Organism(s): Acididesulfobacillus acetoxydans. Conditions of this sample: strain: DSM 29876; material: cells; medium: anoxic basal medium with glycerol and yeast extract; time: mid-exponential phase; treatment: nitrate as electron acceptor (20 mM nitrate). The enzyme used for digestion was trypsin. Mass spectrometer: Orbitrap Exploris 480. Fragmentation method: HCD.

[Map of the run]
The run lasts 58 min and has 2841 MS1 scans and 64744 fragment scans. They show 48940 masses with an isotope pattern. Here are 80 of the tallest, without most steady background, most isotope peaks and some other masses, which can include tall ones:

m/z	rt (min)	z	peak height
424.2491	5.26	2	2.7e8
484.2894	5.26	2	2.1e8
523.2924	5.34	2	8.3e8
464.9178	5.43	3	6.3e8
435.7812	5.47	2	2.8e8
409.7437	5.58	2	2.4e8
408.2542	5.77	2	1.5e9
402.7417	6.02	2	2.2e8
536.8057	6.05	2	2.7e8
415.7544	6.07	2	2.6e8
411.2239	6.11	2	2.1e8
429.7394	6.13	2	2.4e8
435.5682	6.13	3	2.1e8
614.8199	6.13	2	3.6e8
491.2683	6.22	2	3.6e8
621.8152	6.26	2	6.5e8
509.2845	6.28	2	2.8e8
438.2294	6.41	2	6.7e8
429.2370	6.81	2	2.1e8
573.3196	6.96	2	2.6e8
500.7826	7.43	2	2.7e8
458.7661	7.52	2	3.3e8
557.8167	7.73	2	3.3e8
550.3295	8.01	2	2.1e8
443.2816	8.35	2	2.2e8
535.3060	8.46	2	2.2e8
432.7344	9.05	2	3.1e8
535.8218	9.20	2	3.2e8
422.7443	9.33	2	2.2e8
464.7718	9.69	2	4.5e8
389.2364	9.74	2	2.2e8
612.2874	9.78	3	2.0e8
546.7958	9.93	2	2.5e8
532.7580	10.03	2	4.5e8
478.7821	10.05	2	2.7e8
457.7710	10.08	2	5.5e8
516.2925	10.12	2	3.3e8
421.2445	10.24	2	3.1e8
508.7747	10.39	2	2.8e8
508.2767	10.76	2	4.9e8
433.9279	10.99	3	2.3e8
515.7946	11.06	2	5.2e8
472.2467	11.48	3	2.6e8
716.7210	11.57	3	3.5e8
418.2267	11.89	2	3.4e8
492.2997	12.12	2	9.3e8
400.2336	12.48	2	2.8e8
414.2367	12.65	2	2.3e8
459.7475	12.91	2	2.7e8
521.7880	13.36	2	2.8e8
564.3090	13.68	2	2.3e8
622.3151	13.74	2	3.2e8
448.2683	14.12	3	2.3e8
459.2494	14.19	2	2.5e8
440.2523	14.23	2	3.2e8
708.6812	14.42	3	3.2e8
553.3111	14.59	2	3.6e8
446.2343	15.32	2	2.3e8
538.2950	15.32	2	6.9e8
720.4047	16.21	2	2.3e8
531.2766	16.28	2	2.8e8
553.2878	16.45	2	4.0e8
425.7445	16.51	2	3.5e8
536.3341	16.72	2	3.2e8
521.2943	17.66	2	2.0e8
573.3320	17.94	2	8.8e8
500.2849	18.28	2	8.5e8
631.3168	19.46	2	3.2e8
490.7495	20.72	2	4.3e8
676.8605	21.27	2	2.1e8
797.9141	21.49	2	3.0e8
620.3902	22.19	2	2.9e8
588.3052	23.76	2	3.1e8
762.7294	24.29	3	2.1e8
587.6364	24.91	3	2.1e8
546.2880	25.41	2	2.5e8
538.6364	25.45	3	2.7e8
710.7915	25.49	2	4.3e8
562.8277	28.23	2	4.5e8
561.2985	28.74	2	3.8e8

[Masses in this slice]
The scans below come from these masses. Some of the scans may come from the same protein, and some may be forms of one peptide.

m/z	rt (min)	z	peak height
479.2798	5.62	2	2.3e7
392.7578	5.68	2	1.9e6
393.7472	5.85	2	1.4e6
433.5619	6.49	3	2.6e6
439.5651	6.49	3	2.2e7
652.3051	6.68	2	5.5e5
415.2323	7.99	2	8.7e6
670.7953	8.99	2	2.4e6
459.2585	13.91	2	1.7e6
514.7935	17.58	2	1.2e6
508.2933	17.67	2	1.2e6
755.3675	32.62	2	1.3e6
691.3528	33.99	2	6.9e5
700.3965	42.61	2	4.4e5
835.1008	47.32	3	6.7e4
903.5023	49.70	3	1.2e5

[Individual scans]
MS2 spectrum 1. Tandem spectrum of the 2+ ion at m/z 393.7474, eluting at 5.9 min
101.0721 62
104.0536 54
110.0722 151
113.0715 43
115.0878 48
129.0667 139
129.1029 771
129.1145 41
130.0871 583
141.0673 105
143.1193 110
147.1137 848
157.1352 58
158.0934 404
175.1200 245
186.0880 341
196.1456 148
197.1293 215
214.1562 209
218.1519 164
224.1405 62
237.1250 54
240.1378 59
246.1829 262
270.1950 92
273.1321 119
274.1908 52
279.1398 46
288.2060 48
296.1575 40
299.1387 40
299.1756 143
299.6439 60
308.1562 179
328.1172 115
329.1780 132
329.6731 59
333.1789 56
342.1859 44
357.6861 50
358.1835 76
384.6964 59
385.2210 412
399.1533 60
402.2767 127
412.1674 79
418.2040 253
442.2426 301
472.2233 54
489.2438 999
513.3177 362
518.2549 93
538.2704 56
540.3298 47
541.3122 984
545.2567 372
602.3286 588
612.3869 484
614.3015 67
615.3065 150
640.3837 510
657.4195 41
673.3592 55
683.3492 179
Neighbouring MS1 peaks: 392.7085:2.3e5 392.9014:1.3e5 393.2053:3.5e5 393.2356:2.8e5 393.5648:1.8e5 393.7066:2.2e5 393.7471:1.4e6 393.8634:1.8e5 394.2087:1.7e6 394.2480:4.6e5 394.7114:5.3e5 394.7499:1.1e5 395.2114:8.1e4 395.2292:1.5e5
Interpreted peaks: a1 = 101.0721; y1-H2O = 129.1029; y1-NH3 = 130.0871; y1 = 147.1137; b2-NH3 = 240.1378; y2 = 246.1829; b3 = 385.2210; y4 = 402.2767; b4 = 442.2426; a5 = 513.3177; b5 = 541.3122; a6 = 612.3869; b6 = 640.3837
Likeliest peptide: QKQGVVK [75%] / other [25%]

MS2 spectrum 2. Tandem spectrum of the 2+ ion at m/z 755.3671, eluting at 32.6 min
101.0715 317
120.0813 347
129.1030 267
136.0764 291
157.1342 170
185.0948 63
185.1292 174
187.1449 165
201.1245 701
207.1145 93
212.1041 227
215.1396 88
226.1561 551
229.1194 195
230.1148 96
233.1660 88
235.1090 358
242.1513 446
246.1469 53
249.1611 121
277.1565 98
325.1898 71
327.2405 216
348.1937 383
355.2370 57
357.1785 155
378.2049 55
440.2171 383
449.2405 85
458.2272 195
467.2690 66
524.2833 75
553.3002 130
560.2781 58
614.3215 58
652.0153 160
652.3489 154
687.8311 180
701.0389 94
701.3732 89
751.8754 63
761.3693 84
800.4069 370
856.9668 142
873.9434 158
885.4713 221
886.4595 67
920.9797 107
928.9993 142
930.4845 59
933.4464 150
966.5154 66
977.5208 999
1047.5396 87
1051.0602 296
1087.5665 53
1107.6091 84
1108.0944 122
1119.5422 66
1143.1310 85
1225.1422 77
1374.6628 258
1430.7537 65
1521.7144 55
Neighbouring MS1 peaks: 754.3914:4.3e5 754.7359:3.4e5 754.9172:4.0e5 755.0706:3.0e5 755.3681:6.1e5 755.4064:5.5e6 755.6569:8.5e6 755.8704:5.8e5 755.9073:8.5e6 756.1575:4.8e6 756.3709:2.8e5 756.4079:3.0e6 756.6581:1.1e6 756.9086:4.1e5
Interpreted peaks: Imm-F = 120.0813; y1-H2O = 129.1030; Imm-Y = 136.0764; a2 = 249.1611; b2 = 277.1565; y8 = 933.4464; y9 = 1119.5422
Likeliest peptide: IYNWGFANYAYK [90%]

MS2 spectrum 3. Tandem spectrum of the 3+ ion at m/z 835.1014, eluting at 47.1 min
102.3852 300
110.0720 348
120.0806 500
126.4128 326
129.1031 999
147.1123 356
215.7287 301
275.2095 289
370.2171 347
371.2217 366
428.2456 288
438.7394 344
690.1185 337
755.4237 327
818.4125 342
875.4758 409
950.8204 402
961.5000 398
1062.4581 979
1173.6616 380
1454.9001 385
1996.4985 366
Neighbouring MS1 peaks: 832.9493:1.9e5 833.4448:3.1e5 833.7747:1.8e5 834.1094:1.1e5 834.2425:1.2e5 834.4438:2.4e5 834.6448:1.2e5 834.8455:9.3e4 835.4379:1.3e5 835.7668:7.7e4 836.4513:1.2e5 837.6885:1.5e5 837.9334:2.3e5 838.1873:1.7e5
Interpreted peaks: no assignments
Likeliest peptide: none found

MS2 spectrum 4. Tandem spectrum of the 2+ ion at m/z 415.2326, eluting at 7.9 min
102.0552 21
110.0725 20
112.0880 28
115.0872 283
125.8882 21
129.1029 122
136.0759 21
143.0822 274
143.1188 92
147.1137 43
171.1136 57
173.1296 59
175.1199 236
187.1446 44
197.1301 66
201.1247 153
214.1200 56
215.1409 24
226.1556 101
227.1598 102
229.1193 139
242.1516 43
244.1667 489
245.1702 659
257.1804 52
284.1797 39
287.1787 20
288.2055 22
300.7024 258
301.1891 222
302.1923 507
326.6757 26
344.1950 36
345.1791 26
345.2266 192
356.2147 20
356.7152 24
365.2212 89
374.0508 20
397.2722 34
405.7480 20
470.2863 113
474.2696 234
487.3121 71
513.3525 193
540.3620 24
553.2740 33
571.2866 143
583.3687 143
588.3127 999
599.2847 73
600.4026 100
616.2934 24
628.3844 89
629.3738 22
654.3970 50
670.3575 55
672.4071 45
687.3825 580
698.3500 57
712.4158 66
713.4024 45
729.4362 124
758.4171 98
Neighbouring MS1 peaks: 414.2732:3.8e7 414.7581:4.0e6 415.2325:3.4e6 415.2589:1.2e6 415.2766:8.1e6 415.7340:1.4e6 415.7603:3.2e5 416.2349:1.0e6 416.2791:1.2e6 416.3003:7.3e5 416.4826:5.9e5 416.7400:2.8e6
Interpreted peaks: Imm-E = 102.0552; Imm-R-NH3 = 112.0880; a2 = 115.0872; b2 = 143.0822; y1 = 175.1199; b3 = 242.1516; y2 = 288.2055; y6++ = 344.1950; y3 = 345.2266; y4 = 474.2696; y5-NH3 = 571.2866; y5 = 588.3127; y6-NH3 = 670.3575; y6 = 687.3825; y7 = 758.4171
Likeliest peptide: AAVNEGLR [99%]

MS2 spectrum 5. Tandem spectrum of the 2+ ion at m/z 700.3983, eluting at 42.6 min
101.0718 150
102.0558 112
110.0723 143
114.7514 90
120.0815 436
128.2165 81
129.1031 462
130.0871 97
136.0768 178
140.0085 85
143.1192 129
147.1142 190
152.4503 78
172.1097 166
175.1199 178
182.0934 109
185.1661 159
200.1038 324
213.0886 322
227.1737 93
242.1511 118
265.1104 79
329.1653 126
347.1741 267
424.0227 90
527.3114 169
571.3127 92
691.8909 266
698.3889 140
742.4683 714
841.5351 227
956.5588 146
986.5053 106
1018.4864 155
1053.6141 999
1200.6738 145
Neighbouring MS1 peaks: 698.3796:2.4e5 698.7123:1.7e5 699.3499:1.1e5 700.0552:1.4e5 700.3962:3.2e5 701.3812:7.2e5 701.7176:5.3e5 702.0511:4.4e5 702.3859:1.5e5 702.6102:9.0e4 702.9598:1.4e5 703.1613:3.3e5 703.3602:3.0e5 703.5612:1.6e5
Interpreted peaks: a1 = 101.0718; Imm-F = 120.0815; a2 = 172.1097; y1 = 175.1199; b2-H2O = 182.0934; b2 = 200.1038; int. PD = 213.0886; b3-H2O = 329.1653; b3 = 347.1741; y9++ = 527.3114; precursor-NH3++ = 691.8909; y6 = 742.4683; y7 = 841.5351; y8 = 956.5588; y9 = 1053.6141; y10 = 1200.6738
Likeliest peptide: QAFPDVPLMLLR [99%]

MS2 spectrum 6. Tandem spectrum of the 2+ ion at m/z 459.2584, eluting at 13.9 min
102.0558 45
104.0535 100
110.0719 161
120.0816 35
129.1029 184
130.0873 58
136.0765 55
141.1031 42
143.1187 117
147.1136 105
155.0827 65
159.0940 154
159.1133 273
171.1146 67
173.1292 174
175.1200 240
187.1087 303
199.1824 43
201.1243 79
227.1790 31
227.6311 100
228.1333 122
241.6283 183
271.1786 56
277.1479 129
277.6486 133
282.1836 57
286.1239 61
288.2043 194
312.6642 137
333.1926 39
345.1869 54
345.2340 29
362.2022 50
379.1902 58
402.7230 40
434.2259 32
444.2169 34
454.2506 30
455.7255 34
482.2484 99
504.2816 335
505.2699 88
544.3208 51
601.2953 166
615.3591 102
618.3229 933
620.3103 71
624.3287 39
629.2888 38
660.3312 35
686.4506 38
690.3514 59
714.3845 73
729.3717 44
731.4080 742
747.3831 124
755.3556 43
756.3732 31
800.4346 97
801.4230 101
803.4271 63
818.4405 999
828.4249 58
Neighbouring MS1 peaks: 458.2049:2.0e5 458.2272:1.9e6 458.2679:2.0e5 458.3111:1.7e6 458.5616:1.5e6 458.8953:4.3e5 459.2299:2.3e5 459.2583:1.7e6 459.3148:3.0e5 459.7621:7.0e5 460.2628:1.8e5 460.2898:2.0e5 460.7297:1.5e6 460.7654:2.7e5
Interpreted peaks: Imm-E = 102.0558; a2 = 159.1133; int. SL-CO = 173.1292; y1 = 175.1200; b2 = 187.1087; int. SL = 201.1243; int. LN = 228.1333; y2-NH3 = 271.1786; b3-H2O = 282.1836; y2 = 288.2043; y4 = 504.2816; y5-NH3 = 601.2953; y5 = 618.3229; y6-NH3 = 714.3845; y6 = 731.4080; y7-H2O = 800.4346; y7 = 818.4405
Likeliest peptide: VSLNSEIR [99%]

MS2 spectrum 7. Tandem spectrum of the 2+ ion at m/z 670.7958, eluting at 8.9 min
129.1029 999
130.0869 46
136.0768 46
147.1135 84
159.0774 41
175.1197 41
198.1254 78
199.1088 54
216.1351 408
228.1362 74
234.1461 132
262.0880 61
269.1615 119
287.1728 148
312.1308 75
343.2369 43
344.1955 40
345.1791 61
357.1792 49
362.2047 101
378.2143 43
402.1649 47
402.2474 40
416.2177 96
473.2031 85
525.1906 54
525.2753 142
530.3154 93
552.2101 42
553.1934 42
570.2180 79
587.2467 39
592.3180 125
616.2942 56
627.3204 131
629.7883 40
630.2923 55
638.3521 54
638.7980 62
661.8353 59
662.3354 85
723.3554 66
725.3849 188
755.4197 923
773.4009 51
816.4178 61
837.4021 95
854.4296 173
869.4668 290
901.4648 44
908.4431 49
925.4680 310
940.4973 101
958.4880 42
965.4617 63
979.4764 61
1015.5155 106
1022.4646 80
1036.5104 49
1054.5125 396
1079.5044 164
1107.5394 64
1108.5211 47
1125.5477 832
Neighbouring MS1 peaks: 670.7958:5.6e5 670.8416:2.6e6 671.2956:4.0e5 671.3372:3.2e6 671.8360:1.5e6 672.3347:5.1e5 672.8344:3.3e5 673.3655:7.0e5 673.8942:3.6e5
Interpreted peaks: y1-H2O = 129.1029; y1-NH3 = 130.0869; y1 = 147.1135; b3 = 262.0880; b5-CH4SO = 312.1308; y3-CH4SO = 343.2369; y5 = 592.3180; precursor-CH4SO++ = 638.7980; y6 = 723.3554; y7-CH4SO = 773.4009; y7 = 837.4021; y9-CH4SO = 901.4648; y8 = 908.4431; y10-CH4SO = 958.4880; y9 = 965.4617; y11 = 1079.5044
Likeliest peptide: GGM(+15.99)GGGANMGQM(+15.99)LK [90%]

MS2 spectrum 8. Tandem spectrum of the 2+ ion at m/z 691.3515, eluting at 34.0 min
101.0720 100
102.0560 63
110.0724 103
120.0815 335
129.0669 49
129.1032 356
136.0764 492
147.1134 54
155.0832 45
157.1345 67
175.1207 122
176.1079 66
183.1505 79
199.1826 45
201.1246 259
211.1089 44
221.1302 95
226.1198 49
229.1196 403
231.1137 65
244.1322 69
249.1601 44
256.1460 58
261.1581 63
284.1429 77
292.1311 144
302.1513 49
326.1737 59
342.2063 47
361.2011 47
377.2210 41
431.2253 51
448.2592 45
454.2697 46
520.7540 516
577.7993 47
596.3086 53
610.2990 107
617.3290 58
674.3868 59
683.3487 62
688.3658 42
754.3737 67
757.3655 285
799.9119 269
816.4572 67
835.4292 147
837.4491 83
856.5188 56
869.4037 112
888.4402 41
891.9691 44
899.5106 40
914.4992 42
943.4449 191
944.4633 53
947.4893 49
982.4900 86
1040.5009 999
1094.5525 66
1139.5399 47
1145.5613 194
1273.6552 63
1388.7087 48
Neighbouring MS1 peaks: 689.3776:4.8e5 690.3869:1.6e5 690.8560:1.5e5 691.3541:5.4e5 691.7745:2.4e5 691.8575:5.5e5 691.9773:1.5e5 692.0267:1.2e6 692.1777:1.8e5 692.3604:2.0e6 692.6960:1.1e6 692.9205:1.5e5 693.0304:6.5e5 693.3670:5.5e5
Interpreted peaks: a1 = 102.0560; Imm-F = 120.0815; Imm-Y = 136.0764; y1 = 175.1207; a2 = 201.1246; b2-H2O = 211.1089; b2 = 229.1196; int. PW-CO = 256.1460; int. PW = 284.1429; b3 = 342.2063; y8++ = 520.7540; y5 = 610.2990; y6 = 757.3655; y7 = 943.4449; y8 = 1040.5009
Likeliest peptide: EVIPWFNGTYR [99%]
Further peaks fit a co-eluting peptide: AGYLAPLDKYLDASSTFNK (3+, m/z 692.03): b2 = 129.0669; y1 = 147.1134; y2 = 261.1581; b3 = 292.1311; y5 = 596.3086; y7 = 754.3737; y8 = 869.4037; y9 = 982.4900; y10 = 1145.5613; y11 = 1273.6552

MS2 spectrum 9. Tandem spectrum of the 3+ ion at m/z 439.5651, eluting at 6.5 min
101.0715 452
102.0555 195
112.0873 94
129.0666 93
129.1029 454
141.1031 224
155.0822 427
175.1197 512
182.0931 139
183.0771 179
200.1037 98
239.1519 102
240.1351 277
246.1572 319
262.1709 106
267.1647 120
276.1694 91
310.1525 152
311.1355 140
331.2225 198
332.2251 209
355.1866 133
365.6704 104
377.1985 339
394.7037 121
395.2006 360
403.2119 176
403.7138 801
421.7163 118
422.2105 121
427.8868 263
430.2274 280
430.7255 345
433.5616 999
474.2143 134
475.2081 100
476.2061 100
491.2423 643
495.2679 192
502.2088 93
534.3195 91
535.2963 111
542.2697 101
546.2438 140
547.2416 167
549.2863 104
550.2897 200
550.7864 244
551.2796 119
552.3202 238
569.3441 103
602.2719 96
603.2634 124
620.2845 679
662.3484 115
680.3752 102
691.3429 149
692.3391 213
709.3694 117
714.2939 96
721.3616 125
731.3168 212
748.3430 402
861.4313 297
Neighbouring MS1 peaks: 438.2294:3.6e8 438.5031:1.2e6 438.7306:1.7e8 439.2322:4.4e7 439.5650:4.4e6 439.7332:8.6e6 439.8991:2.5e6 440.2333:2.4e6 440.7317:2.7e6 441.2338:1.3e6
Interpreted peaks: a1 = 101.0715; Imm-E = 102.0555; Imm-R-NH3 = 112.0873; y1 = 175.1197; b2-H2O = 182.0931; b2-NH3 = 183.0771; b2 = 200.1037; y2 = 246.1572; b5-H2O++ = 276.1694; b3-H2O = 310.1525; b3-NH3 = 311.1355; y6-H2O++ = 365.6704; y3 = 377.1985; y7-H2O++ = 422.2105; precursor-H2O+++ = 433.5616; y4-NH3 = 474.2143; y4 = 491.2423; y8++ = 495.2679; y9-H2O++ = 550.2897; y9-NH3++ = 550.7864; b5-NH3 = 552.3202; b5 = 569.3441; y5-H2O = 602.2719; y5-NH3 = 603.2634; y5 = 620.2845; b6-NH3 = 680.3752; y6-NH3 = 731.3168; y6 = 748.3430; y7 = 861.4313
Likeliest peptide: QAQKLQENMAR [99%]

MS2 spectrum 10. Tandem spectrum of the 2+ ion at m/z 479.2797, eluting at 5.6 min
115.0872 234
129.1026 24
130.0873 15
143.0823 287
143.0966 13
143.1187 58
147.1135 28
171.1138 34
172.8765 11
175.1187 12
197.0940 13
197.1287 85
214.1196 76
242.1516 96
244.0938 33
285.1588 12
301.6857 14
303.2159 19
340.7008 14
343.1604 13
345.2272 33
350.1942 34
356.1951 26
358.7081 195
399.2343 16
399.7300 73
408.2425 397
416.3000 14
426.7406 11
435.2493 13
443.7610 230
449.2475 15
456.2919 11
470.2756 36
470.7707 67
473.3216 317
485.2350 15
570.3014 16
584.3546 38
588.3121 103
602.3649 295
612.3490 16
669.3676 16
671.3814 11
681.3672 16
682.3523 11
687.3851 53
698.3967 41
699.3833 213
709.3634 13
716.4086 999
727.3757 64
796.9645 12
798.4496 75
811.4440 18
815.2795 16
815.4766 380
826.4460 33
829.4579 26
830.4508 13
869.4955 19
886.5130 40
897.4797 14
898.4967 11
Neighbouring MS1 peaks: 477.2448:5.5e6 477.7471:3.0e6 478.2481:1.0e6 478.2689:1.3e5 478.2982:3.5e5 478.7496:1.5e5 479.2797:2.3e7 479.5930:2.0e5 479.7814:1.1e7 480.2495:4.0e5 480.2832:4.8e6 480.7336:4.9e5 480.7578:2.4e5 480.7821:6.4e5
Compared with scan 4, this peptide measures about 128.09 Da heavier. The peaks in common include scan 4's b2 and b3. Moved by the same mass: that scan's y1 to 303.2159 (y2 here), y2 to 416.3000 (y3 here), y3 to 473.3216 (y4 here), y4 to 602.3649 (y5 here), y5 to 716.4086 (y6 here).
Interpreted peaks: a2 = 115.0872; y1-H2O = 129.1026; y1-NH3 = 130.0873; b2 = 143.0823; int. AV-CO = 143.1187; y1 = 147.1135; int. AV = 171.1138; int. VN = 214.1196; b3 = 242.1516; int. NE = 244.0938; int. AVN = 285.1588; y5++ = 301.6857; y2 = 303.2159; int. VNE = 343.1604; y6-NH3++ = 350.1942; b4 = 356.1951; y6++ = 358.7081; y7-H2O++ = 399.2343; y7-NH3++ = 399.7300; y7++ = 408.2425; y3 = 416.3000; y8-NH3++ = 435.2493; y8++ = 443.7610; y4-NH3 = 456.2919; precursor-H2O++ = 470.2756; precursor-NH3++ = 470.7707; y4 = 473.3216; b5 = 485.2350; y5-H2O = 584.3546; y5 = 602.3649; y6-H2O = 698.3967; y6-NH3 = 699.3833; y6 = 716.4086; y7-NH3 = 798.4496; b8 = 811.4440; y7 = 815.4766; y8-NH3 = 869.4955; y8 = 886.5130
Likeliest peptide: AAVNEGLRK [99%]

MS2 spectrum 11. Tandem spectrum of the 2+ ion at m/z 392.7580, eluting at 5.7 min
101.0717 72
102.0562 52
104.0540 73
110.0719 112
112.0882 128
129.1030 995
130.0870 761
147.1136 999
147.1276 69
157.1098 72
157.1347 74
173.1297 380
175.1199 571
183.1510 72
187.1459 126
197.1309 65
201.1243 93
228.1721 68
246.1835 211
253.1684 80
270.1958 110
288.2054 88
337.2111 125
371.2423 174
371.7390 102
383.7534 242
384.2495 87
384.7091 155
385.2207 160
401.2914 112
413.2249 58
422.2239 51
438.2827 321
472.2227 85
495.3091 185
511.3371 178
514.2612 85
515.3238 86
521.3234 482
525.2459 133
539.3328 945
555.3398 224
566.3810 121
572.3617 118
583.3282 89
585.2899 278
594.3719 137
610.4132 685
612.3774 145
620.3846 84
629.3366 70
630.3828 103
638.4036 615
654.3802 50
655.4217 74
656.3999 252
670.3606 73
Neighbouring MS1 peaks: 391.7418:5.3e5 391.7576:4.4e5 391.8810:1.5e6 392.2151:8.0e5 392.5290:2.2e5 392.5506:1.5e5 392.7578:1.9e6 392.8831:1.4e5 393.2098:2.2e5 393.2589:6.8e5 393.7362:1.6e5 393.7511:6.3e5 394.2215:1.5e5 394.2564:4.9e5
Interpreted peaks: Imm-R-NH3 = 112.0882; y1-H2O = 129.1030; y1-NH3 = 130.0870; y1 = 147.1136; y4-NH3++ = 201.1243; y2-H2O = 228.1721; y2 = 246.1835; b2-NH3 = 253.1684; b2 = 270.1958; precursor-H2O++ = 383.7534; precursor-NH3++ = 384.2495; b4 = 438.2827; a5 = 511.3371; y5 = 515.3238; b5-H2O = 521.3234; b5 = 539.3328; b6-H2O = 620.3846; b6 = 638.4036
Likeliest peptide: RIPATVK [90%]

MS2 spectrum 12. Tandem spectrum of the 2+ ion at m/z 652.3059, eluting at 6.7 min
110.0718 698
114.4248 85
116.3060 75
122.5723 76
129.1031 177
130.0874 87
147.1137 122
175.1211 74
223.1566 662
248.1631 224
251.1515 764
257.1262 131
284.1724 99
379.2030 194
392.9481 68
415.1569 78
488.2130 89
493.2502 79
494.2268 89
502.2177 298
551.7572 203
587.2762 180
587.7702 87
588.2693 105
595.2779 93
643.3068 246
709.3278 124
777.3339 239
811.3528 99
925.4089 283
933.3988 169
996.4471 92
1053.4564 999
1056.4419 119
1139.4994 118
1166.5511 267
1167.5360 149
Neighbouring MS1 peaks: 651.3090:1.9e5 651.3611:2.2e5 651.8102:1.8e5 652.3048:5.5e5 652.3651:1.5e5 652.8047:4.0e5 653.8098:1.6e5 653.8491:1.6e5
Interpreted peaks: Imm-H = 110.0718; y1-H2O = 129.1031; y1-NH3 = 130.0874; y1 = 147.1137; a2 = 223.1566; y2 = 248.1631; b2 = 251.1515; y3 = 379.2030; b5 = 493.2502; y4 = 494.2268; y5 = 595.2779; precursor-H2O++ = 643.3068; b7 = 709.3278; y7 = 811.3528; b9 = 925.4089; y9 = 996.4471; y10 = 1053.4564; b10 = 1056.4419; b11-H2O = 1139.4994; y11 = 1166.5511
Likeliest peptide: HLGNASETDMTK [99%]

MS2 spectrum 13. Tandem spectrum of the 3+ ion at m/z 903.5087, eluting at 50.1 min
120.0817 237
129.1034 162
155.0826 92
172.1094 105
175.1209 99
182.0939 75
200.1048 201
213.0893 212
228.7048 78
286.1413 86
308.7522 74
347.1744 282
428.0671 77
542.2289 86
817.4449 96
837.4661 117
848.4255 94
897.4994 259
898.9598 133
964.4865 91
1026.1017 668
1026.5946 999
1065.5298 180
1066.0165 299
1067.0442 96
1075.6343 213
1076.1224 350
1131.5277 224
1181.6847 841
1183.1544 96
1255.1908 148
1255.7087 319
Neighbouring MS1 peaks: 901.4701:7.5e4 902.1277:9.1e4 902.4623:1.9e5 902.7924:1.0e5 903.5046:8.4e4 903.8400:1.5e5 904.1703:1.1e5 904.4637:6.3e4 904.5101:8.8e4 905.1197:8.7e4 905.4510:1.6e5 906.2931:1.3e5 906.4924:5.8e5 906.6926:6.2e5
Against scan 5, this peptide measures about 1308.72 Da heavier. Recurring here: that scan's b2, b3 and y1. Moved by the same mass, divided by the ion's charge: scan 5's y9++ to 1181.6847 (y21++ here).
Interpreted peaks: Imm-F = 120.0817; int. PG = 155.0826; a2 = 172.1094; y1 = 175.1209; b2-H2O = 182.0939; b2 = 200.1048; int. PD = 213.0893; b3 = 347.1744; b5-NH3 = 542.2289; precursor-H2O+++ = 897.4994; y18++ = 1026.1017; y18++ 13C = 1026.5946; y19++ = 1075.6343; y21++ = 1181.6847
Likeliest peptide: QAFPDVPLMLLRLPGISQVEETVR [60%] / other [40%]

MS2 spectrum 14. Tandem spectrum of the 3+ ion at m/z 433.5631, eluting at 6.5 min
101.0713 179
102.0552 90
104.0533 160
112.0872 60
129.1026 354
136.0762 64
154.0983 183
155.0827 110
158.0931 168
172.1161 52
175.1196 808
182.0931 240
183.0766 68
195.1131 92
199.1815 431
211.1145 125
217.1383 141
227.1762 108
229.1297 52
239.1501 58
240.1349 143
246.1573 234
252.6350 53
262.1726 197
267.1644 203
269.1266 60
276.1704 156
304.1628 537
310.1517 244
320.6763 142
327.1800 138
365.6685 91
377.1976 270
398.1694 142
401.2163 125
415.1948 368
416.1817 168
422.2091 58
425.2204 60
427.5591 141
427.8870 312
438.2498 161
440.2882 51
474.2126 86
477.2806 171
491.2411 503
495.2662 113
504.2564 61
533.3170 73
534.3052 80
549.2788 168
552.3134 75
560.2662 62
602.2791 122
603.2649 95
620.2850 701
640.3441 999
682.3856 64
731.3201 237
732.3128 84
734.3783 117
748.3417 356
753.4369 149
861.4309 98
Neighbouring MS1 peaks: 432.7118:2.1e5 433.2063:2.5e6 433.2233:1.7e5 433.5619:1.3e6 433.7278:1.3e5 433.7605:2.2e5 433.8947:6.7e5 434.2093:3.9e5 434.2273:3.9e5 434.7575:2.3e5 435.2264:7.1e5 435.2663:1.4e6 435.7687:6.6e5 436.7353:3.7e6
Interpreted peaks: no assignments
Likeliest peptide: no confident match

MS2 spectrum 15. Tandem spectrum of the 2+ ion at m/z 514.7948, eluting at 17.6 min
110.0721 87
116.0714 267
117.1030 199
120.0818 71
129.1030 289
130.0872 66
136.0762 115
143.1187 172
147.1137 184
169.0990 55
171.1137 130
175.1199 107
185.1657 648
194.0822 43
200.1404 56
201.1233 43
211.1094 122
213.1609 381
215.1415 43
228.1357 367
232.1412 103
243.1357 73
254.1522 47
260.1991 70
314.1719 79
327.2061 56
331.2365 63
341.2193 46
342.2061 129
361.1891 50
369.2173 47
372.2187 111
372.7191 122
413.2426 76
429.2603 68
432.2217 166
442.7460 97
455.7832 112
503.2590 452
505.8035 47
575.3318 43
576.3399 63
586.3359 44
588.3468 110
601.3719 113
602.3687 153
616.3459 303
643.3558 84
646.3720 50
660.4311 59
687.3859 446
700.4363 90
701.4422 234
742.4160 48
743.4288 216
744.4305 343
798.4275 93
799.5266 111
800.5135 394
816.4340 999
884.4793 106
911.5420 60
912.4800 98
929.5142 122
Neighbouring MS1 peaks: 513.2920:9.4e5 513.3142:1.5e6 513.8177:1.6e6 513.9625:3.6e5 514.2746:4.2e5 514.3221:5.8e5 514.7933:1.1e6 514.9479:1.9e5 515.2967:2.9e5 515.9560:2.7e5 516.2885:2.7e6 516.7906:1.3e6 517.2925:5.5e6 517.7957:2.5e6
Interpreted peaks: y1 = 175.1199; a2 = 185.1657; b2 = 213.1609; int. LE-CO = 215.1415; y2 = 232.1412; int. LE = 243.1357; int. LEA = 314.1719; b3 = 342.2061; y3 = 361.1891; b4 = 413.2426; y4 = 432.2217; y5 = 503.2590; y6 = 616.3459; y7 = 687.3859; y8-H2O = 798.4275; y8 = 816.4340; y9-NH3 = 912.4800; y9 = 929.5142
Likeliest peptide: VLEALAAEGR [99%]
Further peaks fit a co-eluting peptide: VQVVGNVLAK (2+, m/z 513.82): y1 = 147.1137; b2 = 228.1357; b3 = 327.2061; y3 = 331.2365; y6 = 601.3719; y7 = 700.4363

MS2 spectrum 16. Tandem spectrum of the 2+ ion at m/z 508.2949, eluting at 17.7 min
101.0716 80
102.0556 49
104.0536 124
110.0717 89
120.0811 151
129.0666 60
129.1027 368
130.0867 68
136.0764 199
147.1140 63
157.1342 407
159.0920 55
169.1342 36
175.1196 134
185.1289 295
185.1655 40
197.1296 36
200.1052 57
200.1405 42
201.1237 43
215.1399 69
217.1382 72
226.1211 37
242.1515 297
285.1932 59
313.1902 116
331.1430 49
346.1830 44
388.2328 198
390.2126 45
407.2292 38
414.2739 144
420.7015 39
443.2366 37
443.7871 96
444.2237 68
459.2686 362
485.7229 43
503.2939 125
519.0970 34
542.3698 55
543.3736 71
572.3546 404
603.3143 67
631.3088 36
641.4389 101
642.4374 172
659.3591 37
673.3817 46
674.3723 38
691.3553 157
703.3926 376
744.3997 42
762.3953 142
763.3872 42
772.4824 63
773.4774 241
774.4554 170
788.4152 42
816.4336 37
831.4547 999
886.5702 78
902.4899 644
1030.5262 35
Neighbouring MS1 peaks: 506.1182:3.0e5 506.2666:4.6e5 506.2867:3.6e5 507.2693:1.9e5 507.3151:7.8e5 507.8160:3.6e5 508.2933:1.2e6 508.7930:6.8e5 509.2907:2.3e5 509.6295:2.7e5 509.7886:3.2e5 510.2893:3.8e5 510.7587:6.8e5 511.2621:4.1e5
Interpreted peaks: int. AG-CO = 101.0716; Imm-M = 104.0536; int. AG = 129.0666; a2 = 157.1342; y1 = 175.1196; b2 = 185.1289; int. AGA = 200.1052; b3 = 242.1515; a4 = 285.1932; b4 = 313.1902; int. AGAM = 331.1430; y4 = 388.2328; y10-NH3++ = 443.2366; b5 = 444.2237; y5 = 459.2686; y6 = 572.3546; y7 = 703.3926; y9 = 831.4547; y10 = 902.4899
Likeliest peptide: IAGAMLAGGVR [99%]

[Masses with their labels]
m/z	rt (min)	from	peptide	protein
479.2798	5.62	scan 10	AAVNEGLRK	Nucleoid-associated protein DEACI_0491 (A0A8S0XUY3)
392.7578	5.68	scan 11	RIPATVK	Stage 0 sporulation protein A homolog (A0A8S0W292)
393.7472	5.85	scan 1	QKQGVVK (uncertain)	serine-type D-Ala-D-Ala carboxypeptidase (A0A8S0XY66), if the peptide is right
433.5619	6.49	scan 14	unknown	-
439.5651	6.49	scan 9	QAQKLQENMAR	Nucleoid-associated protein DEACI_0491 (A0A8S0XUY3)
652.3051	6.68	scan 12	HLGNASETDMTK	CheY-like superfamily (A0A8S0WM70)
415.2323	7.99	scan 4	AAVNEGLR	Nucleoid-associated protein DEACI_0491 (A0A8S0XUY3)
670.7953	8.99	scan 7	GGM(+15.99)GGGANMGQM(+15.99)LK	Nucleoid-associated protein DEACI_0491 (A0A8S0XUY3)
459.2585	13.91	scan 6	VSLNSEIR	Alanine racemase (A0A8S0X3L7)
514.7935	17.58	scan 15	VLEALAAEGR	Alanine racemase (A0A8S0X3L7)
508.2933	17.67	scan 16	IAGAMLAGGVR	Alanine racemase (A0A8S0X3L7)
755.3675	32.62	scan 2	IYNWGFANYAYK	serine-type D-Ala-D-Ala carboxypeptidase (A0A8S0XY66)
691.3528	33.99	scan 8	EVIPWFNGTYR	Stage 0 sporulation protein A homolog (A0A8S0W292)
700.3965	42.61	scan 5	QAFPDVPLMLLR	Alanine racemase (A0A8S0X3L7)
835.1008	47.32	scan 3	unknown	-
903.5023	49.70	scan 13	QAFPDVPLMLLRLPGISQVEETVR (uncertain)	Alanine racemase (A0A8S0X3L7), if the peptide is right

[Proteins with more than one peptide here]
- Scans 4, 7, 9 and 10: 4 peptides of Nucleoid-associated protein DEACI_0491 (DEACI_0491, A0A8S0XUY3). These scans cover residues 5-29 and 82-90 of its 112 residues.
- Scans 5, 6, 15 and 16: 4 peptides of Alanine racemase (DEACI_0852, A0A8S0X3L7). These scans cover residues 44-54, 69-80 and 96-113 of its 354 residues. Scan 13 may belong here too.
- Scans 8 and 11: 2 peptides of Stage 0 sporulation protein A homolog (DEACI_1101, A0A8S0W292). These scans cover residues 140-146 and 210-220 of its 247 residues.